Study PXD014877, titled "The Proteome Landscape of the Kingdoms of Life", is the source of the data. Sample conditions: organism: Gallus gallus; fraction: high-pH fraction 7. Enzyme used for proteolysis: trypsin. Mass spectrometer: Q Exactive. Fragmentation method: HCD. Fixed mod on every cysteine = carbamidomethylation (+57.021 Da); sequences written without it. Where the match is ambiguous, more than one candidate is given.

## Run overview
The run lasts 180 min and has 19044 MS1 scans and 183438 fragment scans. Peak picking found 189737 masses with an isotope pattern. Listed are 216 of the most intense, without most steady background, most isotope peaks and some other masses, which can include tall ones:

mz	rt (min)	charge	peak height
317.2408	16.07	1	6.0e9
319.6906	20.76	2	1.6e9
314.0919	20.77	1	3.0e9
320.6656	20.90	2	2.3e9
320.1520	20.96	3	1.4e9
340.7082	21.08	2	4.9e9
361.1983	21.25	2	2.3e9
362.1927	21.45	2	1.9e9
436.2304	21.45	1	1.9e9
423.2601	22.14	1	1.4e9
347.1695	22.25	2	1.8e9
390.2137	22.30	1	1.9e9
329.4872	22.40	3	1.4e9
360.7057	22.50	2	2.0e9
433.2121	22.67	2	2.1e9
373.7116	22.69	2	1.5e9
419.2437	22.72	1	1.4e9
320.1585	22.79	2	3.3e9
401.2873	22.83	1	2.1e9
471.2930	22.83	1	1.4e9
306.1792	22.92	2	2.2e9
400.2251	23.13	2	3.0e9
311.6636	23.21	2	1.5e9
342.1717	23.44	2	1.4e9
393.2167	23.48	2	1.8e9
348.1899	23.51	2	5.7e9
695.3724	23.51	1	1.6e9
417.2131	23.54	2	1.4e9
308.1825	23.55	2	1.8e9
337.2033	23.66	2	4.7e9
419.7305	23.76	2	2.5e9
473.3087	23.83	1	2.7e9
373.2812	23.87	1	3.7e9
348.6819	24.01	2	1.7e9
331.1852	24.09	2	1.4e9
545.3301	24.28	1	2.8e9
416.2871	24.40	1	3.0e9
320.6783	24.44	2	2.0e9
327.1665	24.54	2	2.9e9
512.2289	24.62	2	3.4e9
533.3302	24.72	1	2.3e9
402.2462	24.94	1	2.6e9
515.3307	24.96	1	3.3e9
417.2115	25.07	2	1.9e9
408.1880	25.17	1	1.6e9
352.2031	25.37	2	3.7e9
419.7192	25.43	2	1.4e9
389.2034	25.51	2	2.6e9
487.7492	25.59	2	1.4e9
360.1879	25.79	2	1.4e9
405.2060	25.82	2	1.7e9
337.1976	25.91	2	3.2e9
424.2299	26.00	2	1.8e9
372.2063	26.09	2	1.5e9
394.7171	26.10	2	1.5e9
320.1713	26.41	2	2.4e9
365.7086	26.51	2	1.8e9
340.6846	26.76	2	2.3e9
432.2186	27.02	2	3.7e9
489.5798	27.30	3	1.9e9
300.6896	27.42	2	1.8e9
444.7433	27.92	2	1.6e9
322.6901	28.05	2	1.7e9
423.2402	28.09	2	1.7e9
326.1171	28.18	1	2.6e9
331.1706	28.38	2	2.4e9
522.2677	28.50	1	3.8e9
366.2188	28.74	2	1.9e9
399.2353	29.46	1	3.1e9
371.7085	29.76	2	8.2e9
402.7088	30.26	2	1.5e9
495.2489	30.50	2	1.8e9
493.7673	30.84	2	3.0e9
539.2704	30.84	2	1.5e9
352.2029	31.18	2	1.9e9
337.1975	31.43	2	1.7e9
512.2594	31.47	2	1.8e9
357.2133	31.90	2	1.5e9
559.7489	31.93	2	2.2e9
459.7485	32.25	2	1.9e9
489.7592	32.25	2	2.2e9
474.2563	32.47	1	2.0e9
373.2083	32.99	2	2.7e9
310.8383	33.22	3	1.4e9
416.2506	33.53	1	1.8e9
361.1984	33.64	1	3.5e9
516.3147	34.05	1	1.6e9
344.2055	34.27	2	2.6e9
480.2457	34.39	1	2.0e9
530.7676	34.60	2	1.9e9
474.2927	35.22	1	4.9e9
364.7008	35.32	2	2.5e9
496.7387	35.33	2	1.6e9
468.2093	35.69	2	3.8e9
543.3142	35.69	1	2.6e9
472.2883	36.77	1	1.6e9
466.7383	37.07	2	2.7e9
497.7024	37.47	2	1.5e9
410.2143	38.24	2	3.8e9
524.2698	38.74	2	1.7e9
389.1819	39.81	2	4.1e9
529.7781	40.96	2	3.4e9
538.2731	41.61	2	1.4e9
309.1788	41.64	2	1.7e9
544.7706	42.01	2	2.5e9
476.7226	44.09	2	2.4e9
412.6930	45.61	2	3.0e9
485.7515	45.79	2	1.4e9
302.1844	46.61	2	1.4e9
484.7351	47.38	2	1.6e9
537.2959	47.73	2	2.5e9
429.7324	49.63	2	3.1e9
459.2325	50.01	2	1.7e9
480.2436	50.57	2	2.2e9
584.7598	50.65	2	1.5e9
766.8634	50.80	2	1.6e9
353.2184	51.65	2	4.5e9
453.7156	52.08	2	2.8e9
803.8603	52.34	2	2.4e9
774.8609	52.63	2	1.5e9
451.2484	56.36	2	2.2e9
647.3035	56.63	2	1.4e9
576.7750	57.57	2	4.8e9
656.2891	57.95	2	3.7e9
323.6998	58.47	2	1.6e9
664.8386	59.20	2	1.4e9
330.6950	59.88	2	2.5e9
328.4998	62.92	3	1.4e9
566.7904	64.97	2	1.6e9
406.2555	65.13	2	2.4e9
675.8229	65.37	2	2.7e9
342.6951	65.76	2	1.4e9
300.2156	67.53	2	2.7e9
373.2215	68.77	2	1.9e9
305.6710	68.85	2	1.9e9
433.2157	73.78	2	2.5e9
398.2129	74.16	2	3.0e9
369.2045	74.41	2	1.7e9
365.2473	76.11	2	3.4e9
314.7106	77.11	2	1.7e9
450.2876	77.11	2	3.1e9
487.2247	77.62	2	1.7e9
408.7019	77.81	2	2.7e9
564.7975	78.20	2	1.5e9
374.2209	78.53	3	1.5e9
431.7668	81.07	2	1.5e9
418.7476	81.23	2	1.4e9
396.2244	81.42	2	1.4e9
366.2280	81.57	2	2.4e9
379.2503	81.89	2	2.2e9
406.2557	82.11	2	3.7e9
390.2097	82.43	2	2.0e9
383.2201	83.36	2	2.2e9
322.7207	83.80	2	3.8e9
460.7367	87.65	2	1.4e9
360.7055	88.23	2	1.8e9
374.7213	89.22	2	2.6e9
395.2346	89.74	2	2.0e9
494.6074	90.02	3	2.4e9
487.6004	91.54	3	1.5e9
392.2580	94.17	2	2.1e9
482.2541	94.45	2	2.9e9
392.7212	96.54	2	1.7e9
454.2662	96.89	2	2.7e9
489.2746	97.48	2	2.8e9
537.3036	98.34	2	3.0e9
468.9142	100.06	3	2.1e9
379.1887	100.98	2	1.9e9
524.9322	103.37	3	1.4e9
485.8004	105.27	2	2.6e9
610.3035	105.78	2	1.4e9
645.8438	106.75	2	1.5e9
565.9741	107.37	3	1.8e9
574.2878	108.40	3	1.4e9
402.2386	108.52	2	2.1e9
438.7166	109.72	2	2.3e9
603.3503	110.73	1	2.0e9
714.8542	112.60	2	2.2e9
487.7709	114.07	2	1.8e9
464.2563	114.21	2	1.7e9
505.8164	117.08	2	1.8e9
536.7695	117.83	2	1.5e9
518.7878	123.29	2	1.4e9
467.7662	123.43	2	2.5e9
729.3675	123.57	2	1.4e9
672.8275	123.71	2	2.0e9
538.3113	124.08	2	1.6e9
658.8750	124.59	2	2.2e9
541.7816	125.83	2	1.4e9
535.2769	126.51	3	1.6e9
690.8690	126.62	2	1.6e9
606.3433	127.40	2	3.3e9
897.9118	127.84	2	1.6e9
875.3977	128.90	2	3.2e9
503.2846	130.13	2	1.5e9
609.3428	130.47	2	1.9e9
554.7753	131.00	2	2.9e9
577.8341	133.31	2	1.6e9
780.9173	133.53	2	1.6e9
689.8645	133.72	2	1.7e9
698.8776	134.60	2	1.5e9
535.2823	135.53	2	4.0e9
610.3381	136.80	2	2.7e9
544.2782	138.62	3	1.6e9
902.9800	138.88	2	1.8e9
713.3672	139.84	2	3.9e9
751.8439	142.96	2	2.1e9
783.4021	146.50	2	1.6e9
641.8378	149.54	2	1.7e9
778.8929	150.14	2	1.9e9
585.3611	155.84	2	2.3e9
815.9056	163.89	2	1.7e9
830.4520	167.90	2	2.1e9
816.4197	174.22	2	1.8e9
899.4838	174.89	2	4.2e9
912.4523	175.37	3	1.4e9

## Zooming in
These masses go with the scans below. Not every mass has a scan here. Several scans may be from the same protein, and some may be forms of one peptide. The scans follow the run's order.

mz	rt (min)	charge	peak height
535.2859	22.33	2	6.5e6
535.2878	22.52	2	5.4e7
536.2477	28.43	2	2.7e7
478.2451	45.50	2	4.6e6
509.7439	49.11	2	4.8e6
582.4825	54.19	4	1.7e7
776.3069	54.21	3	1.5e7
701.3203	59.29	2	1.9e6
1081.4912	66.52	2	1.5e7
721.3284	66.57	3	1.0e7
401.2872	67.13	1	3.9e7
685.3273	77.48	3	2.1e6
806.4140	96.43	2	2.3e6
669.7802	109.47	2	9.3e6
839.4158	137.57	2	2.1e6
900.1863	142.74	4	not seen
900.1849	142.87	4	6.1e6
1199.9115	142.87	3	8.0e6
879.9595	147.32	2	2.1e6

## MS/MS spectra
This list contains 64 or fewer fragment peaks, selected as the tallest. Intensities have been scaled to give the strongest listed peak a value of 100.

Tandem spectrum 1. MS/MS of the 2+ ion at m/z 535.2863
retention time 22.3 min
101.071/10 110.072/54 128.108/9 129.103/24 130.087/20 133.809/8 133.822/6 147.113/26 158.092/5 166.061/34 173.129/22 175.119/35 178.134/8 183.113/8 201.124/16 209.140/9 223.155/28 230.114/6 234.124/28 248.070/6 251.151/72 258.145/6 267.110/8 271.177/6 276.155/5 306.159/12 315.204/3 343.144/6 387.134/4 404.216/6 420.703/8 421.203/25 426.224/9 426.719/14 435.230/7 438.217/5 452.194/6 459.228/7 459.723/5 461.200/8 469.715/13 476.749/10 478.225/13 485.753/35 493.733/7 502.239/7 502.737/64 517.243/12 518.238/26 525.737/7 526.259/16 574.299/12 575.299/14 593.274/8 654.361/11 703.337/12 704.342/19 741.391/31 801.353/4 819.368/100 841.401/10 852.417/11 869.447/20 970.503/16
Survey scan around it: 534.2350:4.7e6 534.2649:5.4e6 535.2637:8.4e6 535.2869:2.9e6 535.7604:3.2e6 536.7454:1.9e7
Sequence: VTQSHLQEK
Confidence: confident
Source protein: YLP motif-containing protein 1 (YLPM1, A0A8V0XWJ5)
Peak assignments:
101.071/10(immonium Q) 110.072/54(immonium H) 128.108/9(n/a) 129.103/24(y1-H2O) 130.087/20(y1-NH3) 133.809/8(n/a) 133.822/6(n/a) 147.113/26(y1) 158.092/5(n/a) 166.061/34(n/a) 173.129/22(a2) 175.119/35(n/a) 178.134/8(n/a) 183.113/8(b2-H2O) 201.124/16(b2) 209.140/9(n/a) 223.155/28(n/a) 230.114/6(n/a) 234.124/28(n/a) 248.070/6(n/a) 251.151/72(n/a) 258.145/6(y2-H2O) 267.110/8(n/a) 271.177/6(n/a) 276.155/5(y2) 306.159/12(n/a) 315.204/3(n/a) 343.144/6(n/a) 387.134/4(n/a) 404.216/6(y3) 420.703/8(n/a) 421.203/25(n/a) 426.224/9(y7-H2O^2) 426.719/14(y7-NH3^2) 435.230/7(y7^2) 438.217/5(n/a) 452.194/6(n/a) 459.228/7(n/a) 459.723/5(n/a) 461.200/8(n/a) 469.715/13(n/a) 476.749/10(y8-H2O^2) 478.225/13(n/a) 485.753/35(y8^2) 493.733/7(n/a) 502.239/7(n/a) 502.737/64(n/a) 517.243/12(n/a) 518.238/26(n/a) 525.737/7(n/a) 526.259/16(n/a) 574.299/12(n/a) 575.299/14(n/a) 593.274/8(n/a) 654.361/11(y5) 703.337/12(n/a) 704.342/19(n/a) 741.391/31(y6) 801.353/4(n/a) 819.368/100(n/a) 841.401/10(n/a) 852.417/11(y7-NH3) 869.447/20(y7) 970.503/16(y8)

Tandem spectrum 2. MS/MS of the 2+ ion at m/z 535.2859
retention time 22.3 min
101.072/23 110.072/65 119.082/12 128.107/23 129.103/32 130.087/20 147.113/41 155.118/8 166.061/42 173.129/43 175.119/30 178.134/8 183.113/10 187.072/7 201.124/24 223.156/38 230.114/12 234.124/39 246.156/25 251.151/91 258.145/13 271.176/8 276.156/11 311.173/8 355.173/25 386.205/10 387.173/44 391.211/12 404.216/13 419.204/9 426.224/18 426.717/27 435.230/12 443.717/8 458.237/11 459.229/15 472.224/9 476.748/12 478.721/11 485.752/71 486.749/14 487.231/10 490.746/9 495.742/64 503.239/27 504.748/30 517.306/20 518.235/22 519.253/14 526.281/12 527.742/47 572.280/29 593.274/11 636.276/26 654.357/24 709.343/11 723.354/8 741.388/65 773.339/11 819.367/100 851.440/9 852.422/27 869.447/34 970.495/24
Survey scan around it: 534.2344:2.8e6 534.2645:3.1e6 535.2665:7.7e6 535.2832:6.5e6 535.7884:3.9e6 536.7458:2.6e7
The same precursor as scan 1 and at about the same time. Recurring here: scan 1's y2, y3, y5, y6, y7, y7^2, y8 and y8^2.
Sequence: VTQSHLQEK
Confidence: confident
Source protein: YLP motif-containing protein 1 (YLPM1, A0A8V0XWJ5)
Peak assignments:
101.072/23(immonium Q) 110.072/65(immonium H) 119.082/12(n/a) 128.107/23(n/a) 129.103/32(y1-H2O) 130.087/20(y1-NH3) 147.113/41(y1) 155.118/8(n/a) 166.061/42(n/a) 173.129/43(a2) 175.119/30(n/a) 178.134/8(n/a) 183.113/10(b2-H2O) 187.072/7(n/a) 201.124/24(b2) 223.156/38(n/a) 230.114/12(n/a) 234.124/39(n/a) 246.156/25(n/a) 251.151/91(n/a) 258.145/13(y2-H2O) 271.176/8(n/a) 276.156/11(y2) 311.173/8(b3-H2O) 355.173/25(n/a) 386.205/10(y3-H2O) 387.173/44(n/a) 391.211/12(n/a) 404.216/13(y3) 419.204/9(n/a) 426.224/18(y7-H2O^2) 426.717/27(y7-NH3^2) 435.230/12(y7^2) 443.717/8(n/a) 458.237/11(n/a) 459.229/15(n/a) 472.224/9(n/a) 476.748/12(y8-H2O^2) 478.721/11(n/a) 485.752/71(y8^2) 486.749/14(n/a) 487.231/10(n/a) 490.746/9(n/a) 495.742/64(n/a) 503.239/27(n/a) 504.748/30(n/a) 517.306/20(y4) 518.235/22(n/a) 519.253/14(n/a) 526.281/12(p-H2O^2) 527.742/47(n/a) 572.280/29(n/a) 593.274/11(n/a) 636.276/26(n/a) 654.357/24(y5) 709.343/11(n/a) 723.354/8(n/a) 741.388/65(y6) 773.339/11(n/a) 819.367/100(n/a) 851.440/9(y7-H2O) 852.422/27(y7-NH3) 869.447/34(y7) 970.495/24(y8)

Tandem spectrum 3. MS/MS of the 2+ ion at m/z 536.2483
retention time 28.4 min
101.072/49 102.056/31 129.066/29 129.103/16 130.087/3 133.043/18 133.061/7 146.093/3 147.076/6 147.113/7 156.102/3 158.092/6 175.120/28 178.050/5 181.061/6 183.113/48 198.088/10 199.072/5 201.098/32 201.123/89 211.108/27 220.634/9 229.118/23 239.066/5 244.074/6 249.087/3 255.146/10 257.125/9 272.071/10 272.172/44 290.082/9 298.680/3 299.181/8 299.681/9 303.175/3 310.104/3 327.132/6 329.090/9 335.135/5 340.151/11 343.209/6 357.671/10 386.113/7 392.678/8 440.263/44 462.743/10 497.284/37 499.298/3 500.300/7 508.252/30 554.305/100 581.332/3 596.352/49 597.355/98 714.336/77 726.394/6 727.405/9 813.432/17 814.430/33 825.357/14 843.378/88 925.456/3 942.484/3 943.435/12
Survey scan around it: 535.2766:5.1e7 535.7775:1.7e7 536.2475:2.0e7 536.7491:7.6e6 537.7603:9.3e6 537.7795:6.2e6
Sequence: EVECGGPAPR
Confidence: confident
Source protein: YLP motif-containing protein 1 (YLPM1, A0A8V0XWJ5)
Peak assignments:
101.072/49(n/a) 102.056/31(a1) 129.066/29(n/a) 129.103/16(n/a) 130.087/3(n/a) 133.043/18(immonium C(cam)) 133.061/7(n/a) 146.093/3(n/a) 147.076/6(n/a) 147.113/7(n/a) 156.102/3(n/a) 158.092/6(y1-NH3) 175.120/28(y1) 178.050/5(n/a) 181.061/6(n/a) 183.113/48(n/a) 198.088/10(n/a) 199.072/5(n/a) 201.098/32(n/a) 201.123/89(a2) 211.108/27(b2-H2O) 220.634/9(n/a) 229.118/23(b2) 239.066/5(n/a) 244.074/6(n/a) 249.087/3(n/a) 255.146/10(y2-NH3) 257.125/9(n/a) 272.071/10(EC-H2O internal) 272.172/44(y2) 290.082/9(EC internal) 298.680/3(n/a) 299.181/8(n/a) 299.681/9(n/a) 303.175/3(n/a) 310.104/3(n/a) 327.132/6(n/a) 329.090/9(n/a) 335.135/5(n/a) 340.151/11(b3-H2O) 343.209/6(y3) 357.671/10(y7^2) 386.113/7(n/a) 392.678/8(n/a) 440.263/44(y4) 462.743/10(n/a) 497.284/37(y5) 499.298/3(n/a) 500.300/7(n/a) 508.252/30(n/a) 554.305/100(y6) 581.332/3(n/a) 596.352/49(n/a) 597.355/98(n/a) 714.336/77(y7) 726.394/6(n/a) 727.405/9(n/a) 813.432/17(n/a) 814.430/33(n/a) 825.357/14(n/a) 843.378/88(y8) 925.456/3(n/a) 942.484/3(n/a) 943.435/12(n/a)

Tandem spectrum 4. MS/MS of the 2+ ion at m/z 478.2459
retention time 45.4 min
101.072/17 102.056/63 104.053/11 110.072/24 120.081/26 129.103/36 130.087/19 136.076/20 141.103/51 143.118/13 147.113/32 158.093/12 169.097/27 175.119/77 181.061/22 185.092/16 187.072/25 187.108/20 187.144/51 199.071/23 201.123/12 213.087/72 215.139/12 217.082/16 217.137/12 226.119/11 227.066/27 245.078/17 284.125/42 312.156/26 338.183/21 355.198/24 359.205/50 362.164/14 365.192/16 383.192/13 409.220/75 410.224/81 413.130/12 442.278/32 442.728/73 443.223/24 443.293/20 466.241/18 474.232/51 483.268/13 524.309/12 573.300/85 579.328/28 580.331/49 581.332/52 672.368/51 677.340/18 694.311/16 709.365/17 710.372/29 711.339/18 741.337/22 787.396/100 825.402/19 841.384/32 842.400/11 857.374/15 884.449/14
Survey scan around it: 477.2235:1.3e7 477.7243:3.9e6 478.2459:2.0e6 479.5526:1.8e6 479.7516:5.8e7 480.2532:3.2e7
Sequence: APDVVDSPR
Confidence: confident
Source protein: phospholipase A2 (PLA2G6, B3TZB9)
Peak assignments:
101.072/17(n/a) 102.056/63(n/a) 104.053/11(n/a) 110.072/24(n/a) 120.081/26(n/a) 129.103/36(n/a) 130.087/19(n/a) 136.076/20(n/a) 141.103/51(a2) 143.118/13(n/a) 147.113/32(n/a) 158.093/12(y1-NH3) 169.097/27(b2) 175.119/77(y1) 181.061/22(n/a) 185.092/16(n/a) 187.072/25(n/a) 187.108/20(n/a) 187.144/51(n/a) 199.071/23(n/a) 201.123/12(n/a) 213.087/72(n/a) 215.139/12(n/a) 217.082/16(n/a) 217.137/12(n/a) 226.119/11(n/a) 227.066/27(n/a) 245.078/17(n/a) 284.125/42(b3) 312.156/26(PDV internal) 338.183/21(n/a) 355.198/24(a4) 359.205/50(y3) 362.164/14(n/a) 365.192/16(n/a) 383.192/13(b4) 409.220/75(n/a) 410.224/81(n/a) 413.130/12(n/a) 442.278/32(n/a) 442.728/73(y8^2) 443.223/24(n/a) 443.293/20(n/a) 466.241/18(n/a) 474.232/51(y4) 483.268/13(n/a) 524.309/12(n/a) 573.300/85(y5) 579.328/28(n/a) 580.331/49(n/a) 581.332/52(n/a) 672.368/51(y6) 677.340/18(n/a) 694.311/16(n/a) 709.365/17(n/a) 710.372/29(n/a) 711.339/18(n/a) 741.337/22(n/a) 787.396/100(y7) 825.402/19(n/a) 841.384/32(n/a) 842.400/11(n/a) 857.374/15(n/a) 884.449/14(y8)

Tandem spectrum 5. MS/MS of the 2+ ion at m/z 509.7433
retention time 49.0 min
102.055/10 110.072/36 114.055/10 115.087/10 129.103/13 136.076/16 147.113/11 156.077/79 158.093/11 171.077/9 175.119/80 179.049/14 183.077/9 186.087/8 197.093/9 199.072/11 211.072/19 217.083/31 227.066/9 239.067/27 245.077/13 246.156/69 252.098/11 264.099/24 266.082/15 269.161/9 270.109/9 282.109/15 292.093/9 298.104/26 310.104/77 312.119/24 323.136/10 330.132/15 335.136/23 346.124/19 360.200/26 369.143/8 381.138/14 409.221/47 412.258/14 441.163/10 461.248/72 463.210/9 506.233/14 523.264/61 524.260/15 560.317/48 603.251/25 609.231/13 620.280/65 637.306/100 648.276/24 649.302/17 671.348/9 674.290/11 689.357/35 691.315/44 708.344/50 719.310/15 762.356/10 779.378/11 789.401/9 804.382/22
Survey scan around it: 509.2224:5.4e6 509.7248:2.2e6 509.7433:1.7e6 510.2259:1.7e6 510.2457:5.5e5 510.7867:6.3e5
Sequence: (+42.01)-ATDEVTGGAR
Confidence: confident
Source protein: SWI/SNF related BAF chromatin remodeling complex subunit D3 (SMARCD3, A0A1D5PGF8)
Peak assignments:
102.055/10(immonium E) 110.072/36(n/a) 114.055/10(b1) 115.087/10(n/a) 129.103/13(n/a) 136.076/16(n/a) 147.113/11(n/a) 156.077/79(n/a) 158.093/11(y1-NH3) 171.077/9(n/a) 175.119/80(y1) 179.049/14(n/a) 183.077/9(n/a) 186.087/8(GGA internal) 197.093/9(b2-H2O) 199.072/11(n/a) 211.072/19(n/a) 217.083/31(n/a) 227.066/9(n/a) 239.067/27(n/a) 245.077/13(n/a) 246.156/69(y2) 252.098/11(n/a) 264.099/24(n/a) 266.082/15(n/a) 269.161/9(n/a) 270.109/9(n/a) 282.109/15(n/a) 292.093/9(n/a) 298.104/26(n/a) 310.104/77(n/a) 312.119/24(b3-H2O) 323.136/10(n/a) 330.132/15(b3) 335.136/23(n/a) 346.124/19(TDE internal) 360.200/26(y4) 369.143/8(n/a) 381.138/14(n/a) 409.221/47(n/a) 412.258/14(n/a) 441.163/10(b4-H2O) 461.248/72(y5) 463.210/9(n/a) 506.233/14(n/a) 523.264/61(n/a) 524.260/15(n/a) 560.317/48(y6) 603.251/25(n/a) 609.231/13(n/a) 620.280/65(n/a) 637.306/100(n/a) 648.276/24(n/a) 649.302/17(n/a) 671.348/9(y7-H2O) 674.290/11(n/a) 689.357/35(y7) 691.315/44(n/a) 708.344/50(n/a) 719.310/15(n/a) 762.356/10(n/a) 779.378/11(n/a) 789.401/9(n/a) 804.382/22(y8)

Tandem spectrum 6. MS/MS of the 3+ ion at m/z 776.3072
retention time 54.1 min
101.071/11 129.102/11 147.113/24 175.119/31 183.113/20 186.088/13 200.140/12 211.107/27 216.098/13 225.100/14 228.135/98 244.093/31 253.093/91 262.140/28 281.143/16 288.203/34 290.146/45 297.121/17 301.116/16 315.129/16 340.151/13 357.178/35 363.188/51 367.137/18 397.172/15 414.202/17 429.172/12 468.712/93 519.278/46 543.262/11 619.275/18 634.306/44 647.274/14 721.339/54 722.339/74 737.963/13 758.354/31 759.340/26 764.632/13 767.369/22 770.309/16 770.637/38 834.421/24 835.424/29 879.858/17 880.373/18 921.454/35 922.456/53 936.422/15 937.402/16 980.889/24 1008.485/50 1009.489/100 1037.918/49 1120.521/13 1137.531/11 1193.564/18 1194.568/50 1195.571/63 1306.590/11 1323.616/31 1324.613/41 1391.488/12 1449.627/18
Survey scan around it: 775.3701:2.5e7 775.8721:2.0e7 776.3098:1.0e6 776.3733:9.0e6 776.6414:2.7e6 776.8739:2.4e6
Sequence: DHNSDYQDDSVDPYDRDDR
Confidence: probable
Source protein: YLP motif-containing protein 1 (YLPM1, A0A8V0XWJ5)
Peak assignments:
101.071/11(immonium Q) 129.102/11(n/a) 147.113/24(n/a) 175.119/31(y1) 183.113/20(n/a) 186.088/13(n/a) 200.140/12(n/a) 211.107/27(n/a) 216.098/13(n/a) 225.100/14(a2) 228.135/98(n/a) 244.093/31(n/a) 253.093/91(b2) 262.140/28(n/a) 281.143/16(y4^2) 288.203/34(n/a) 290.146/45(y2) 297.121/17(n/a) 301.116/16(n/a) 315.129/16(n/a) 340.151/13(n/a) 357.178/35(n/a) 363.188/51(n/a) 367.137/18(b3) 397.172/15(n/a) 414.202/17(n/a) 429.172/12(n/a) 468.712/93(y7^2) 519.278/46(n/a) 543.262/11(y4-H2O) 619.275/18(y10^2) 634.306/44(n/a) 647.274/14(n/a) 721.339/54(n/a) 722.339/74(n/a) 737.963/13(y18^3) 758.354/31(n/a) 759.340/26(n/a) 764.632/13(n/a) 767.369/22(n/a) 770.309/16(p-H2O^3) 770.637/38(p-NH3^3) 834.421/24(n/a) 835.424/29(n/a) 879.858/17(y14^2) 880.373/18(n/a) 921.454/35(n/a) 922.456/53(n/a) 936.422/15(y7) 937.402/16(n/a) 980.889/24(y16^2) 1008.485/50(n/a) 1009.489/100(n/a) 1037.918/49(y17^2) 1120.521/13(n/a) 1137.531/11(n/a) 1193.564/18(n/a) 1194.568/50(n/a) 1195.571/63(n/a) 1306.590/11(n/a) 1323.616/31(n/a) 1324.613/41(n/a) 1391.488/12(b12) 1449.627/18(n/a)

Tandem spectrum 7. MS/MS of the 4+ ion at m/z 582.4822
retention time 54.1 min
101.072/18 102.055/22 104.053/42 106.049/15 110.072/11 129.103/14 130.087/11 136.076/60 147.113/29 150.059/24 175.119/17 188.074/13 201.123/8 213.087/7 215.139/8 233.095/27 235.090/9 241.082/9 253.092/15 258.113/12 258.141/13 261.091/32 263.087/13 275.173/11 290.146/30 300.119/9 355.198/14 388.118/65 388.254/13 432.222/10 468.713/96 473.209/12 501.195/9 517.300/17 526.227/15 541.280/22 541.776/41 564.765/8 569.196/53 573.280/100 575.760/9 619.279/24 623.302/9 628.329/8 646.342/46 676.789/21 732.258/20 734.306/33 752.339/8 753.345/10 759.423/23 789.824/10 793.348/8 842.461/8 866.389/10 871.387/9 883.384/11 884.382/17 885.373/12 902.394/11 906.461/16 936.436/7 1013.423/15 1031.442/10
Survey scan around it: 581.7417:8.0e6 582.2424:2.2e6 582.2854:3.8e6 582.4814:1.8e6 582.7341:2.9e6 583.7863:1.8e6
The same neutral mass as scan 6, in a different charge state and at about the same time. Recurring here: that scan's b2, y1, y2, y7^2 and y10^2.
Sequence: DHNSDYQDDSVDPYDRDDR
Confidence: confident
Source protein: YLP motif-containing protein 1 (YLPM1, A0A8V0XWJ5)
Peak assignments:
101.072/18(immonium Q) 102.055/22(n/a) 104.053/42(n/a) 106.049/15(n/a) 110.072/11(immonium H) 129.103/14(n/a) 130.087/11(n/a) 136.076/60(immonium Y) 147.113/29(n/a) 150.059/24(n/a) 175.119/17(y1) 188.074/13(n/a) 201.123/8(n/a) 213.087/7(n/a) 215.139/8(n/a) 233.095/27(n/a) 235.090/9(n/a) 241.082/9(n/a) 253.092/15(b2) 258.113/12(n/a) 258.141/13(n/a) 261.091/32(n/a) 263.087/13(n/a) 275.173/11(n/a) 290.146/30(y2) 300.119/9(n/a) 355.198/14(n/a) 388.118/65(n/a) 388.254/13(n/a) 432.222/10(n/a) 468.713/96(y7^2) 473.209/12(n/a) 501.195/9(n/a) 517.300/17(n/a) 526.227/15(y8^2) 541.280/22(n/a) 541.776/41(n/a) 564.765/8(n/a) 569.196/53(b5) 573.280/100(n/a) 575.760/9(y9^2) 619.279/24(y10^2) 623.302/9(n/a) 628.329/8(n/a) 646.342/46(n/a) 676.789/21(y11^2) 732.258/20(b6) 734.306/33(y12^2) 752.339/8(n/a) 753.345/10(n/a) 759.423/23(n/a) 789.824/10(y13-NH3^2) 793.348/8(n/a) 842.461/8(n/a) 866.389/10(n/a) 871.387/9(n/a) 883.384/11(n/a) 884.382/17(n/a) 885.373/12(n/a) 902.394/11(n/a) 906.461/16(n/a) 936.436/7(n/a) 1013.423/15(n/a) 1031.442/10(n/a)

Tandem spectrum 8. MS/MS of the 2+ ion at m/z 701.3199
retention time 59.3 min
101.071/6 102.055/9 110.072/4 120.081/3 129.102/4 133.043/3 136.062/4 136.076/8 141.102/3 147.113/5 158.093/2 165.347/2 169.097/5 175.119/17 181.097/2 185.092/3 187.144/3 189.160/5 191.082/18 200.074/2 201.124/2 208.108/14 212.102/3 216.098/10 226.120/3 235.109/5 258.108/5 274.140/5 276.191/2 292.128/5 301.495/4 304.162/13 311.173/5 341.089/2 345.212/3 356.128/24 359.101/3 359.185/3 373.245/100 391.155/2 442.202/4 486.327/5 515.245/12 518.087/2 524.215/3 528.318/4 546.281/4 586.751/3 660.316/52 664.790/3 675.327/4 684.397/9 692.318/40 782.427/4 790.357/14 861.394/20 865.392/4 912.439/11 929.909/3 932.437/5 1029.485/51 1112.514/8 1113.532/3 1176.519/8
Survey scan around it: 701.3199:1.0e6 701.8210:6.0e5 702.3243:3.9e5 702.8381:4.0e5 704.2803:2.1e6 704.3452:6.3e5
Sequence: QPM(+15.99)PAADELEER
Confidence: confident
Source protein: Formin like 1 (FMNL1, A0A8V0ZV84)
Peak assignments:
101.071/6(a1) 102.055/9(immonium E) 110.072/4(n/a) 120.081/3(n/a) 129.102/4(n/a) 133.043/3(n/a) 136.062/4(n/a) 136.076/8(n/a) 141.102/3(PA-CO internal) 147.113/5(n/a) 158.093/2(y1-NH3) 165.347/2(n/a) 169.097/5(PA internal) 175.119/17(y1) 181.097/2(n/a) 185.092/3(n/a) 187.144/3(n/a) 189.160/5(n/a) 191.082/18(n/a) 200.074/2(n/a) 201.124/2(n/a) 208.108/14(b2-H2O) 212.102/3(n/a) 216.098/10(n/a) 226.120/3(b2) 235.109/5(n/a) 258.108/5(AAD internal) 274.140/5(n/a) 276.191/2(n/a) 292.128/5(n/a) 301.495/4(n/a) 304.162/13(y2) 311.173/5(n/a) 341.089/2(n/a) 345.212/3(n/a) 356.128/24(b3-NH3) 359.101/3(n/a) 359.185/3(n/a) 373.245/100(n/a) 391.155/2(n/a) 442.202/4(n/a) 486.327/5(n/a) 515.245/12(y9^2) 518.087/2(n/a) 524.215/3(b5-NH3) 528.318/4(n/a) 546.281/4(y4) 586.751/3(n/a) 660.316/52(n/a) 664.790/3(n/a) 675.327/4(y5) 684.397/9(n/a) 692.318/40(p-H2O^2) 782.427/4(n/a) 790.357/14(y6) 861.394/20(y7) 865.392/4(n/a) 912.439/11(n/a) 929.909/3(n/a) 932.437/5(y8) 1029.485/51(y9) 1112.514/8(y10-CH4SO) 1113.532/3(n/a) 1176.519/8(y10)

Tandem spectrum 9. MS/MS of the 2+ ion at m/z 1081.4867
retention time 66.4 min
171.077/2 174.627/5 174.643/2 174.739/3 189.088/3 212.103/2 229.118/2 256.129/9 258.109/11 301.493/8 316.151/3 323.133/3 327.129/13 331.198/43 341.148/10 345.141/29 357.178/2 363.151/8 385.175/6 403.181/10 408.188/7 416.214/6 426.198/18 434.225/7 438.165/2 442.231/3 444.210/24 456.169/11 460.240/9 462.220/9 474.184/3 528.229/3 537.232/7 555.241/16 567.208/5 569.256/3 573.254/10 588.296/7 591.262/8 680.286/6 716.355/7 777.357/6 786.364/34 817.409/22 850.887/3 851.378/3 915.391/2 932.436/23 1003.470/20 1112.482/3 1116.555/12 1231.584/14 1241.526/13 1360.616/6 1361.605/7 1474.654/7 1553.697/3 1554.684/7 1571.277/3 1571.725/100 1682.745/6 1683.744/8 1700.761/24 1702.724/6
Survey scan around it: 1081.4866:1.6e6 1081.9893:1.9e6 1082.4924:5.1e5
Sequence: STSSVEPNEDLADTQQEPSK
Confidence: confident
Source protein: YLP motif-containing protein 1 (YLPM1, A0A8V0XWJ5)
Peak assignments:
171.077/2(b2-H2O) 174.627/5(n/a) 174.643/2(n/a) 174.739/3(n/a) 189.088/3(b2) 212.103/2(PN internal) 229.118/2(VE internal) 256.129/9(n/a) 258.109/11(b3-H2O) 301.493/8(n/a) 316.151/3(SVE internal) 323.133/3(EPN-H2O internal) 327.129/13(n/a) 331.198/43(y3) 341.148/10(EPN internal) 345.141/29(b4-H2O) 357.178/2(n/a) 363.151/8(b4) 385.175/6(n/a) 403.181/10(SSVE internal) 408.188/7(n/a) 416.214/6(n/a) 426.198/18(n/a) 434.225/7(a5) 438.165/2(n/a) 442.231/3(y4-H2O) 444.210/24(b5-H2O) 456.169/11(PNED internal) 460.240/9(y4) 462.220/9(b5) 474.184/3(n/a) 528.229/3(n/a) 537.232/7(n/a) 555.241/16(n/a) 567.208/5(n/a) 569.256/3(PNEDL internal) 573.254/10(b6-H2O) 588.296/7(y5) 591.262/8(b6) 680.286/6(n/a) 716.355/7(y6) 777.357/6(y14-H2O^2) 786.364/34(y14^2) 817.409/22(y7) 850.887/3(y15^2) 851.378/3(n/a) 915.391/2(y8-NH3) 932.436/23(y8) 1003.470/20(y9) 1112.482/3(n/a) 1116.555/12(y10) 1231.584/14(y11) 1241.526/13(n/a) 1360.616/6(y12) 1361.605/7(n/a) 1474.654/7(y13) 1553.697/3(y14-H2O) 1554.684/7(y14-NH3) 1571.277/3(n/a) 1571.725/100(y14) 1682.745/6(y15-H2O) 1683.744/8(y15-NH3) 1700.761/24(y15) 1702.724/6(b16)

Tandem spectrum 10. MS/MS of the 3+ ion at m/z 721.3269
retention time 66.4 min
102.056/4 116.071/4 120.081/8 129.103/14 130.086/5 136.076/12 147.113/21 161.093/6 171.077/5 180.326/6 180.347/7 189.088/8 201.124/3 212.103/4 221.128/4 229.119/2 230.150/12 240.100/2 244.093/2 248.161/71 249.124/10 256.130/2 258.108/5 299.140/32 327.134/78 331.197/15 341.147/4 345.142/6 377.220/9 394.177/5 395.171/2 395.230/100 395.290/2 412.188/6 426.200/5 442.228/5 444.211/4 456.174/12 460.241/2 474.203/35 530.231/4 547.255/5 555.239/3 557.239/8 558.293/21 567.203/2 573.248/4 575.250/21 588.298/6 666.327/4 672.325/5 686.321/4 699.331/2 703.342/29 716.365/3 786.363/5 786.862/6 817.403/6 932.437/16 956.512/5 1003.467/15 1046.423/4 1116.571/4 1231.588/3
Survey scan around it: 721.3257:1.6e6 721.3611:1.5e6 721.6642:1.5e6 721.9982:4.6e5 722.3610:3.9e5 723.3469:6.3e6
The same neutral mass as scan 9, at another charge and at about the same time. The peaks in common include scan 9's y5, y6, y7, y8, y9, y10, y11 and y14^2.
Sequence: STSSVEPNEDLADTQQEPSK
Confidence: confident
Source protein: YLP motif-containing protein 1 (YLPM1, A0A8V0XWJ5)
Peak assignments:
102.056/4(immonium E) 116.071/4(n/a) 120.081/8(n/a) 129.103/14(y1-H2O) 130.086/5(y1-NH3) 136.076/12(n/a) 147.113/21(y1) 161.093/6(a2) 171.077/5(b2-H2O) 180.326/6(n/a) 180.347/7(n/a) 189.088/8(b2) 201.124/3(n/a) 212.103/4(n/a) 221.128/4(n/a) 229.119/2(n/a) 230.150/12(n/a) 240.100/2(n/a) 244.093/2(n/a) 248.161/71(n/a) 249.124/10(n/a) 256.130/2(n/a) 258.108/5(b3-H2O) 299.140/32(n/a) 327.134/78(n/a) 331.197/15(y3) 341.147/4(EPN internal) 345.142/6(b4-H2O) 377.220/9(n/a) 394.177/5(n/a) 395.171/2(n/a) 395.230/100(n/a) 395.290/2(n/a) 412.188/6(n/a) 426.200/5(n/a) 442.228/5(y4-H2O) 444.211/4(b5-H2O) 456.174/12(PNED internal) 460.241/2(y4) 474.203/35(n/a) 530.231/4(n/a) 547.255/5(n/a) 555.239/3(n/a) 557.239/8(n/a) 558.293/21(n/a) 567.203/2(n/a) 573.248/4(b6-H2O) 575.250/21(n/a) 588.298/6(y5) 666.327/4(n/a) 672.325/5(n/a) 686.321/4(n/a) 699.331/2(y6-NH3) 703.342/29(n/a) 716.365/3(y6) 786.363/5(y14^2) 786.862/6(y14^2+i) 817.403/6(y7) 932.437/16(y8) 956.512/5(n/a) 1003.467/15(y9) 1046.423/4(b10) 1116.571/4(y10) 1231.588/3(y11)

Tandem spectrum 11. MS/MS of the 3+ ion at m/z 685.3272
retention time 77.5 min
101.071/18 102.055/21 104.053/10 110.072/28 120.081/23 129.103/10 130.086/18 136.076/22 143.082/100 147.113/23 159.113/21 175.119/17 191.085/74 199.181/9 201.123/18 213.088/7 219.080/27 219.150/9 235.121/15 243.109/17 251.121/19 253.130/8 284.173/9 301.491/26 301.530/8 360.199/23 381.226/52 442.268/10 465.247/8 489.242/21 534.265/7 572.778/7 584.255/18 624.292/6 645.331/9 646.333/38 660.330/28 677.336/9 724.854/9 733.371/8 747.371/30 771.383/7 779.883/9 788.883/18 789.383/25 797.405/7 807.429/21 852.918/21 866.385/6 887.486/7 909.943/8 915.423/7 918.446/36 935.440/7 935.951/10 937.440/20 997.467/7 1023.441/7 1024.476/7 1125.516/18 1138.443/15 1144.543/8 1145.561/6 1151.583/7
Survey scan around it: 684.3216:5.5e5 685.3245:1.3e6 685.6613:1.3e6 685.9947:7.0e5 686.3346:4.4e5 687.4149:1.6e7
Sequence: SMNQQWQHQLQTYPHK
Confidence: confident
Source protein: YLP motif-containing protein 1 (YLPM1, A0A8V0XWJ5)
Peak assignments:
101.071/18(immonium Q) 102.055/21(n/a) 104.053/10(immonium M) 110.072/28(immonium H) 120.081/23(n/a) 129.103/10(y1-H2O) 130.086/18(y1-NH3) 136.076/22(immonium Y) 143.082/100(n/a) 147.113/23(y1) 159.113/21(n/a) 175.119/17(n/a) 191.085/74(a2) 199.181/9(n/a) 201.123/18(n/a) 213.088/7(n/a) 219.080/27(b2) 219.150/9(n/a) 235.121/15(n/a) 243.109/17(n/a) 251.121/19(n/a) 253.130/8(n/a) 284.173/9(y2) 301.491/26(n/a) 301.530/8(n/a) 360.199/23(n/a) 381.226/52(y3) 442.268/10(n/a) 465.247/8(n/a) 489.242/21(n/a) 534.265/7(n/a) 572.778/7(n/a) 584.255/18(n/a) 624.292/6(n/a) 645.331/9(y5) 646.333/38(n/a) 660.330/28(n/a) 677.336/9(n/a) 724.854/9(y11-NH3^2) 733.371/8(y11^2) 747.371/30(n/a) 771.383/7(n/a) 779.883/9(n/a) 788.883/18(y12-NH3^2) 789.383/25(y12-NH3^2+i) 797.405/7(y12^2) 807.429/21(n/a) 852.918/21(y13-NH3^2) 866.385/6(n/a) 887.486/7(n/a) 909.943/8(y14-NH3^2) 915.423/7(n/a) 918.446/36(y14^2) 935.440/7(n/a) 935.951/10(n/a) 937.440/20(n/a) 997.467/7(n/a) 1023.441/7(n/a) 1024.476/7(n/a) 1125.516/18(n/a) 1138.443/15(n/a) 1144.543/8(n/a) 1145.561/6(n/a) 1151.583/7(y9)

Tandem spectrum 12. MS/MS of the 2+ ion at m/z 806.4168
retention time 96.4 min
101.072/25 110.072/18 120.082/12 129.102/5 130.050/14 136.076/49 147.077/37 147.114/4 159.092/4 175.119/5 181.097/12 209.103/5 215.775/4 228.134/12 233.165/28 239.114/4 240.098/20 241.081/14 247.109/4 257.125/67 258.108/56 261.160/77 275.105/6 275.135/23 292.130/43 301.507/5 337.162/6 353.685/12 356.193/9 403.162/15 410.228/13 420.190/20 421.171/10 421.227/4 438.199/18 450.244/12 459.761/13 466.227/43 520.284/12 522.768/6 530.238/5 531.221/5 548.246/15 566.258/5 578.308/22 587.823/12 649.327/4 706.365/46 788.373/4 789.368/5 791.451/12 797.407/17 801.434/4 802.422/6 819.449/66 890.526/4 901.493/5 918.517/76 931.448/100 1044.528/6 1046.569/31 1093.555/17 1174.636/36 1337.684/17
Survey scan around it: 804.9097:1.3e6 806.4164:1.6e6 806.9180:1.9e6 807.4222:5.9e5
Sequence: HAQLQQIVQQYQQ
Confidence: confident
Source protein: YLP motif-containing protein 1 (YLPM1, A0A8V0XWJ5)
Peak assignments:
101.072/25(immonium Q) 110.072/18(immonium H) 120.082/12(n/a) 129.102/5(n/a) 130.050/14(y1-NH3) 136.076/49(immonium Y) 147.077/37(y1) 147.114/4(n/a) 159.092/4(n/a) 175.119/5(n/a) 181.097/12(n/a) 209.103/5(b2) 215.775/4(n/a) 228.134/12(VQ internal) 233.165/28(n/a) 239.114/4(n/a) 240.098/20(n/a) 241.081/14(n/a) 247.109/4(n/a) 257.125/67(y2-H2O) 258.108/56(y2-NH3) 261.160/77(n/a) 275.105/6(n/a) 275.135/23(y2) 292.130/43(QY internal) 301.507/5(n/a) 337.162/6(b3) 353.685/12(b6^2) 356.193/9(VQQ internal) 403.162/15(n/a) 410.228/13(b7^2) 420.190/20(y3-H2O) 421.171/10(y3-NH3) 421.227/4(n/a) 438.199/18(y3) 450.244/12(b4) 459.761/13(b8^2) 466.227/43(n/a) 520.284/12(n/a) 522.768/6(n/a) 530.238/5(n/a) 531.221/5(n/a) 548.246/15(y4-H2O) 566.258/5(y4) 578.308/22(b5) 587.823/12(b10^2) 649.327/4(n/a) 706.365/46(b6) 788.373/4(n/a) 789.368/5(n/a) 791.451/12(a7) 797.407/17(p-H2O^2) 801.434/4(b7-H2O) 802.422/6(b7-NH3) 819.449/66(b7) 890.526/4(a8) 901.493/5(b8-NH3) 918.517/76(b8) 931.448/100(n/a) 1044.528/6(n/a) 1046.569/31(b9) 1093.555/17(n/a) 1174.636/36(b10) 1337.684/17(b11)

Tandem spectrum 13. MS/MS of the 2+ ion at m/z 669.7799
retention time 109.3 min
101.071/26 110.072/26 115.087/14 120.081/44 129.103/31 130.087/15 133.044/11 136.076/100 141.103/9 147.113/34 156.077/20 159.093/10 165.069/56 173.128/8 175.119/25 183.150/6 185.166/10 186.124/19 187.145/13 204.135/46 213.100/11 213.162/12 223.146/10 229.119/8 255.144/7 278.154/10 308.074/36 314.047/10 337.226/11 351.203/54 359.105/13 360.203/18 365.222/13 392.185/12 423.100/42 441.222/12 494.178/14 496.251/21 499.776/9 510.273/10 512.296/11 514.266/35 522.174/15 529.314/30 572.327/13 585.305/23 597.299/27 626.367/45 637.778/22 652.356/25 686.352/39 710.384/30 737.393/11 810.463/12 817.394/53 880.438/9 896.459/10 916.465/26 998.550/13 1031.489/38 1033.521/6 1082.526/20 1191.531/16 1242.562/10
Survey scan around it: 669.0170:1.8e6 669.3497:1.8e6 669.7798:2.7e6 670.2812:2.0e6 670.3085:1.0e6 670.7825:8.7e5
Sequence: M(+15.99)CDVMTAYFGK
Confidence: confident
Source protein: AP-2 complex subunit mu (AP2M1, Q5ZMP6) (or a close relative)
Peak assignments:
101.071/26(n/a) 110.072/26(n/a) 115.087/14(n/a) 120.081/44(immonium F) 129.103/31(y1-H2O) 130.087/15(y1-NH3) 133.044/11(immonium C(cam)) 136.076/100(immonium Y) 141.103/9(n/a) 147.113/34(y1) 156.077/20(n/a) 159.093/10(n/a) 165.069/56(n/a) 173.128/8(n/a) 175.119/25(n/a) 183.150/6(n/a) 185.166/10(n/a) 186.124/19(y2-H2O) 187.145/13(n/a) 204.135/46(y2) 213.100/11(n/a) 213.162/12(n/a) 223.146/10(n/a) 229.119/8(n/a) 255.144/7(n/a) 278.154/10(n/a) 308.074/36(b2) 314.047/10(n/a) 337.226/11(n/a) 351.203/54(y3) 359.105/13(b3-CH4SO) 360.203/18(n/a) 365.222/13(n/a) 392.185/12(n/a) 423.100/42(b3) 441.222/12(n/a) 494.178/14(a4) 496.251/21(n/a) 499.776/9(n/a) 510.273/10(n/a) 512.296/11(n/a) 514.266/35(y4) 522.174/15(b4) 529.314/30(n/a) 572.327/13(n/a) 585.305/23(y5) 597.299/27(n/a) 626.367/45(n/a) 637.778/22(p-CH4SO^2) 652.356/25(n/a) 686.352/39(y6) 710.384/30(n/a) 737.393/11(n/a) 810.463/12(n/a) 817.394/53(y7) 880.438/9(n/a) 896.459/10(n/a) 916.465/26(y8) 998.550/13(n/a) 1031.489/38(y9) 1033.521/6(n/a) 1082.526/20(n/a) 1191.531/16(y10) 1242.562/10(n/a)

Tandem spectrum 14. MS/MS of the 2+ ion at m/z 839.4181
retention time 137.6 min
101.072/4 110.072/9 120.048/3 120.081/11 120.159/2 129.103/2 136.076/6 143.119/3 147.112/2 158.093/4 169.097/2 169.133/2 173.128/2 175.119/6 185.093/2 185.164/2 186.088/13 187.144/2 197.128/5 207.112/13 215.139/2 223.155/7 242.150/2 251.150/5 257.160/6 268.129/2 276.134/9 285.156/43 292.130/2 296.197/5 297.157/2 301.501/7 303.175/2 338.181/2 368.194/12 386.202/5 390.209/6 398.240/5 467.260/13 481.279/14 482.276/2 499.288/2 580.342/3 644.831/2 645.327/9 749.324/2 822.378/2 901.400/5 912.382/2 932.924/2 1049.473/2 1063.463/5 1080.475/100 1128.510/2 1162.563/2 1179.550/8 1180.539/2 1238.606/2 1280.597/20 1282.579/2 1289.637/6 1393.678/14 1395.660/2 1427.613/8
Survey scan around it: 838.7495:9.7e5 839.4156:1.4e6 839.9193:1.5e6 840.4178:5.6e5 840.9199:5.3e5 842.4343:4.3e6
Sequence: no peptide assigned

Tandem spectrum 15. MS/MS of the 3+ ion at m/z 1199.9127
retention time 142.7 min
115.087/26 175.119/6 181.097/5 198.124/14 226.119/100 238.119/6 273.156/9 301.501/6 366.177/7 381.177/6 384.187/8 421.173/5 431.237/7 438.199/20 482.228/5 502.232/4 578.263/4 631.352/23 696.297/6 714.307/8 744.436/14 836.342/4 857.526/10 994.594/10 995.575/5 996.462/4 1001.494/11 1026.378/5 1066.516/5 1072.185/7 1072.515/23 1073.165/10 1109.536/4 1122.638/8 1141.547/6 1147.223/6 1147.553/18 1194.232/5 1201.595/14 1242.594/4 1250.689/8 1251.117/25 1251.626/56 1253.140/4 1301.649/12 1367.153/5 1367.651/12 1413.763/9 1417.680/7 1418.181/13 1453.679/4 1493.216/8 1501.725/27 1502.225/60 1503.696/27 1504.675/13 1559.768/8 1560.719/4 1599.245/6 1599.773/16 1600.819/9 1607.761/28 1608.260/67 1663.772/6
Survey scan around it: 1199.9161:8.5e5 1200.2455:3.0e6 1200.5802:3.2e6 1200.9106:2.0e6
Sequence: GTPQPDPATMTPQEQQQYWYQQHLLSLQQR
Confidence: confident
Source protein: YLP motif-containing protein 1 (YLPM1, A0A8V0XWJ5)
Peak assignments:
115.087/26(n/a) 175.119/6(y1) 181.097/5(n/a) 198.124/14(n/a) 226.119/100(n/a) 238.119/6(b3-H2O) 273.156/9(n/a) 301.501/6(n/a) 366.177/7(b4-H2O) 381.177/6(PDPA internal) 384.187/8(b4) 421.173/5(n/a) 431.237/7(y3) 438.199/20(PQPD internal) 482.228/5(PDPAT internal) 502.232/4(PATMT internal) 578.263/4(b6-H2O) 631.352/23(y5) 696.297/6(n/a) 714.307/8(n/a) 744.436/14(y6) 836.342/4(n/a) 857.526/10(y7) 994.594/10(y8) 995.575/5(n/a) 996.462/4(b10) 1001.494/11(y15-NH3^2) 1026.378/5(n/a) 1066.516/5(n/a) 1072.185/7(n/a) 1072.515/23(n/a) 1073.165/10(n/a) 1109.536/4(n/a) 1122.638/8(y9) 1141.547/6(n/a) 1147.223/6(y28^3) 1147.553/18(y28^3+i) 1194.232/5(p-NH3^3) 1201.595/14(n/a) 1242.594/4(y19-NH3^2) 1250.689/8(y10) 1251.117/25(y19^2) 1251.626/56(y19^2+i) 1253.140/4(n/a) 1301.649/12(y20^2) 1367.153/5(y21^2) 1367.651/12(y21^2+i) 1413.763/9(y11) 1417.680/7(y22^2) 1418.181/13(y22^2+i) 1453.679/4(n/a) 1493.216/8(y24-NH3^2) 1501.725/27(y24^2) 1502.225/60(y24^2+i) 1503.696/27(n/a) 1504.675/13(n/a) 1559.768/8(n/a) 1560.719/4(n/a) 1599.245/6(y26-NH3^2) 1599.773/16(n/a) 1600.819/9(n/a) 1607.761/28(y26^2) 1608.260/67(y26^2+i) 1663.772/6(n/a)

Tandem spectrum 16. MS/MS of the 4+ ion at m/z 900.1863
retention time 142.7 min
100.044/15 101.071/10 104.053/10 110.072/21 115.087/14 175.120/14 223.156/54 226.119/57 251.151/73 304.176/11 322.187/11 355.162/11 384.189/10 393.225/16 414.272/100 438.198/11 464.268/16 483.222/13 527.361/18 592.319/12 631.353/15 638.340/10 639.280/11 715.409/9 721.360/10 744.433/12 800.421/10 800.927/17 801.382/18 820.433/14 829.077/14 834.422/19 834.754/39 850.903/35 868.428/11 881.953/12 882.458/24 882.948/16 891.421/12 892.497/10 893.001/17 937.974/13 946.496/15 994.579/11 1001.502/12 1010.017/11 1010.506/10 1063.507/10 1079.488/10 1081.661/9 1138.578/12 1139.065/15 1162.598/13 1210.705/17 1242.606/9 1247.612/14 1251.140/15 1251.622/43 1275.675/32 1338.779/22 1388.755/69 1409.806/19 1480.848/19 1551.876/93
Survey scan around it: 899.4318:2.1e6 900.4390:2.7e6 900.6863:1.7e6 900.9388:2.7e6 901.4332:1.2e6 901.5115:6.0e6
The same neutral mass as scan 15, at another charge and at about the same time. The peaks in common include scan 15's b4, y1, y5, y6, y8 and y19^2.
Sequence: GTPQPDPATMTPQEQQQYWYQQHLLSLQQR
Confidence: probable
Source protein: YLP motif-containing protein 1 (YLPM1, A0A8V0XWJ5)
Peak assignments:
100.044/15(n/a) 101.071/10(immonium Q) 104.053/10(immonium M) 110.072/21(immonium H) 115.087/14(n/a) 175.120/14(y1) 223.156/54(n/a) 226.119/57(n/a) 251.151/73(n/a) 304.176/11(n/a) 322.187/11(n/a) 355.162/11(n/a) 384.189/10(b4) 393.225/16(n/a) 414.272/100(n/a) 438.198/11(n/a) 464.268/16(n/a) 483.222/13(n/a) 527.361/18(n/a) 592.319/12(n/a) 631.353/15(y5) 638.340/10(n/a) 639.280/11(n/a) 715.409/9(n/a) 721.360/10(n/a) 744.433/12(y6) 800.421/10(y12^2) 800.927/17(y12^2+i) 801.382/18(n/a) 820.433/14(n/a) 829.077/14(n/a) 834.422/19(y19^3) 834.754/39(y19^3+i) 850.903/35(n/a) 868.428/11(n/a) 881.953/12(y13^2) 882.458/24(y13^2+i) 882.948/16(n/a) 891.421/12(n/a) 892.497/10(n/a) 893.001/17(n/a) 937.974/13(n/a) 946.496/15(n/a) 994.579/11(y8) 1001.502/12(y24^3) 1010.017/11(y15^2) 1010.506/10(n/a) 1063.507/10(n/a) 1079.488/10(b11-H2O) 1081.661/9(n/a) 1138.578/12(y17^2) 1139.065/15(n/a) 1162.598/13(n/a) 1210.705/17(n/a) 1242.606/9(y19-NH3^2) 1247.612/14(n/a) 1251.140/15(y19^2) 1251.622/43(n/a) 1275.675/32(n/a) 1338.779/22(n/a) 1388.755/69(n/a) 1409.806/19(n/a) 1480.848/19(n/a) 1551.876/93(n/a)

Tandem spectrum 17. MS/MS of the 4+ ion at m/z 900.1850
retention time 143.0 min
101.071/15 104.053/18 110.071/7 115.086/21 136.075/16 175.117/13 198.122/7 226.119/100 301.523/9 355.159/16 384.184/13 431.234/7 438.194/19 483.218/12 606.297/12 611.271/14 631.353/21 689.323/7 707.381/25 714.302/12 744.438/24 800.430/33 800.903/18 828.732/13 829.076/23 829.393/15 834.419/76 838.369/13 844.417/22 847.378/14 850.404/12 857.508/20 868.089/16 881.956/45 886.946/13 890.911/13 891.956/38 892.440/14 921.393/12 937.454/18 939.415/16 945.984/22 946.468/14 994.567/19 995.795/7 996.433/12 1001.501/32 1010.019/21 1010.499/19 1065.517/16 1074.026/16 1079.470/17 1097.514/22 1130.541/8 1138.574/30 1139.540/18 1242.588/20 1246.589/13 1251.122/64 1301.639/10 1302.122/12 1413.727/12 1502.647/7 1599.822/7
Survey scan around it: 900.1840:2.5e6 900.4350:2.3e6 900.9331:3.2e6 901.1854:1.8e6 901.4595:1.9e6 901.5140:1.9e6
The same precursor as scan 16 and at about the same time. Shared peaks include scan 16's y8, y12^2, y13^2, y15^2, y17^2, y19^2, y19^3 and y24^3.
Sequence: GTPQPDPATMTPQEQQQYWYQQHLLSLQQR
Confidence: confident
Source protein: YLP motif-containing protein 1 (YLPM1, A0A8V0XWJ5)
Peak assignments:
101.071/15(immonium Q) 104.053/18(immonium M) 110.071/7(immonium H) 115.086/21(n/a) 136.075/16(immonium Y) 175.117/13(y1) 198.122/7(PQ-CO internal) 226.119/100(PQ internal) 301.523/9(n/a) 355.159/16(PQE internal) 384.184/13(b4) 431.234/7(y3) 438.194/19(PQPD internal) 483.218/12(PQEQ internal) 606.297/12(n/a) 611.271/14(n/a) 631.353/21(y5) 689.323/7(n/a) 707.381/25(y11^2) 714.302/12(n/a) 744.438/24(y6) 800.430/33(y12^2) 800.903/18(n/a) 828.732/13(n/a) 829.076/23(n/a) 829.393/15(n/a) 834.419/76(y19^3) 838.369/13(n/a) 844.417/22(n/a) 847.378/14(b9-H2O) 850.404/12(n/a) 857.508/20(y7) 868.089/16(y20^3) 881.956/45(y13^2) 886.946/13(n/a) 890.911/13(n/a) 891.956/38(n/a) 892.440/14(n/a) 921.393/12(n/a) 937.454/18(y14-NH3^2) 939.415/16(n/a) 945.984/22(y14^2) 946.468/14(n/a) 994.567/19(y8) 995.795/7(n/a) 996.433/12(b10) 1001.501/32(y24^3) 1010.019/21(y15^2) 1010.499/19(n/a) 1065.517/16(y16-NH3^2) 1074.026/16(y16^2) 1079.470/17(b11-H2O) 1097.514/22(b11) 1130.541/8(n/a) 1138.574/30(y17^2) 1139.540/18(n/a) 1242.588/20(y19-NH3^2) 1246.589/13(n/a) 1251.122/64(y19^2) 1301.639/10(y20^2) 1302.122/12(n/a) 1413.727/12(n/a) 1502.647/7(n/a) 1599.822/7(y12)

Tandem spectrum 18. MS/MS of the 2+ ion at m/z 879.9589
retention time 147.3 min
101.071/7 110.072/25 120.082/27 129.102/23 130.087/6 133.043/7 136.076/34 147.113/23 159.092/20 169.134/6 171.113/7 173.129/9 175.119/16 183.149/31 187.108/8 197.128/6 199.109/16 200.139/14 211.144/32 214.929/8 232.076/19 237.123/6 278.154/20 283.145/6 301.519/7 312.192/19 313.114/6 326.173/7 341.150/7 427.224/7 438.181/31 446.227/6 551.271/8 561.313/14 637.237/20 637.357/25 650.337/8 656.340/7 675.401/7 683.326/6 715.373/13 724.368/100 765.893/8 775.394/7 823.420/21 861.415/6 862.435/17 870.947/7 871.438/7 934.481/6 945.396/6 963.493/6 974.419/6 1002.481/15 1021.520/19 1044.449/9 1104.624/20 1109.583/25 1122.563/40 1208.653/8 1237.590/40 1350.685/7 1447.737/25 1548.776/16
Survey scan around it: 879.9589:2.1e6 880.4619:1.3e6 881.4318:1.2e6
Sequence: IPTPLN(+0.98)TSGVQVICMK
Confidence: confident
Source protein: AP-2 complex subunit mu (AP2M1, Q5ZMP6) (or a close relative)
Peak assignments:
101.071/7(immonium Q) 110.072/25(n/a) 120.082/27(n/a) 129.102/23(y1-H2O) 130.087/6(y1-NH3) 133.043/7(immonium C(cam)) 136.076/34(n/a) 147.113/23(y1) 159.092/20(n/a) 169.134/6(n/a) 171.113/7(PT-CO internal) 173.129/9(n/a) 175.119/16(n/a) 183.149/31(a2) 187.108/8(n/a) 197.128/6(n/a) 199.109/16(PT internal) 200.139/14(n/a) 211.144/32(b2) 214.929/8(n/a) 232.076/19(n/a) 237.123/6(n/a) 278.154/20(y2) 283.145/6(n/a) 301.519/7(n/a) 312.192/19(b3) 313.114/6(n/a) 326.173/7(PLN(+0.98) internal) 341.150/7(n/a) 427.224/7(n/a) 438.181/31(y3) 446.227/6(n/a) 551.271/8(y4) 561.313/14(n/a) 637.237/20(n/a) 637.357/25(b6) 650.337/8(y5) 656.340/7(n/a) 675.401/7(n/a) 683.326/6(n/a) 715.373/13(y13-H2O^2) 724.368/100(y13^2) 765.893/8(y14-H2O^2) 775.394/7(n/a) 823.420/21(y15^2) 861.415/6(n/a) 862.435/17(n/a) 870.947/7(p-H2O^2) 871.438/7(p-NH3^2) 934.481/6(y8) 945.396/6(n/a) 963.493/6(n/a) 974.419/6(n/a) 1002.481/15(n/a) 1021.520/19(y9) 1044.449/9(n/a) 1104.624/20(n/a) 1109.583/25(b11) 1122.563/40(y10) 1208.653/8(b12) 1237.590/40(y11) 1350.685/7(y12) 1447.737/25(y13) 1548.776/16(y14)

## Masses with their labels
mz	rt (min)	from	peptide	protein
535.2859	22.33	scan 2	VTQSHLQEK	YLPM1
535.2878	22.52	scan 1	VTQSHLQEK	YLPM1
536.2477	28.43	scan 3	EVECGGPAPR	YLPM1
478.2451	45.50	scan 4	APDVVDSPR	PLA2G6
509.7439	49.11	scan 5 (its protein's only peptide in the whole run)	(+42.01)-ATDEVTGGAR	SMARCD3 (rests on one peptide)
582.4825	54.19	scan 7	DHNSDYQDDSVDPYDRDDR	YLPM1
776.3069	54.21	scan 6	DHNSDYQDDSVDPYDRDDR	YLPM1
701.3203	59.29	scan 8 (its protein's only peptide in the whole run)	QPM(+15.99)PAADELEER	FMNL1 (rests on one peptide)
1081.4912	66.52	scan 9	STSSVEPNEDLADTQQEPSK	YLPM1
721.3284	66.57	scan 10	STSSVEPNEDLADTQQEPSK	YLPM1
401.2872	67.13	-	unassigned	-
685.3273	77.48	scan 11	SMNQQWQHQLQTYPHK	YLPM1
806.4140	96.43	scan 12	HAQLQQIVQQYQQ	YLPM1
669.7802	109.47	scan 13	M(+15.99)CDVMTAYFGK	AP2M1 (or a close relative)
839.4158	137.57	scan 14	unassigned	-
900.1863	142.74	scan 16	GTPQPDPATMTPQEQQQYWYQQHLLSLQQR	YLPM1
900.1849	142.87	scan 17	GTPQPDPATMTPQEQQQYWYQQHLLSLQQR	YLPM1
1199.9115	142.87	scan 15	GTPQPDPATMTPQEQQQYWYQQHLLSLQQR	YLPM1
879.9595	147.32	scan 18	IPTPLN(+0.98)TSGVQVICMK	AP2M1 (or a close relative)

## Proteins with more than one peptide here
- Scans 1, 2, 3, 6, 7, 9, 10, 11, 12, 15, 16 and 17: 7 peptides of YLP motif-containing protein 1 (YLPM1, A0A8V0XWJ5). These scans cover residues 312-341, 450-462, 499-514, 533-541, 836-855, 1267-1285 and 1918-1927 of its 2208 residues.
- Scans 13 and 18: 2 peptides of AP-2 complex subunit mu (AP2M1, Q5ZMP6). These scans cover residues 85-95 and 322-337 of its 433 residues. Each could also come from a close relative.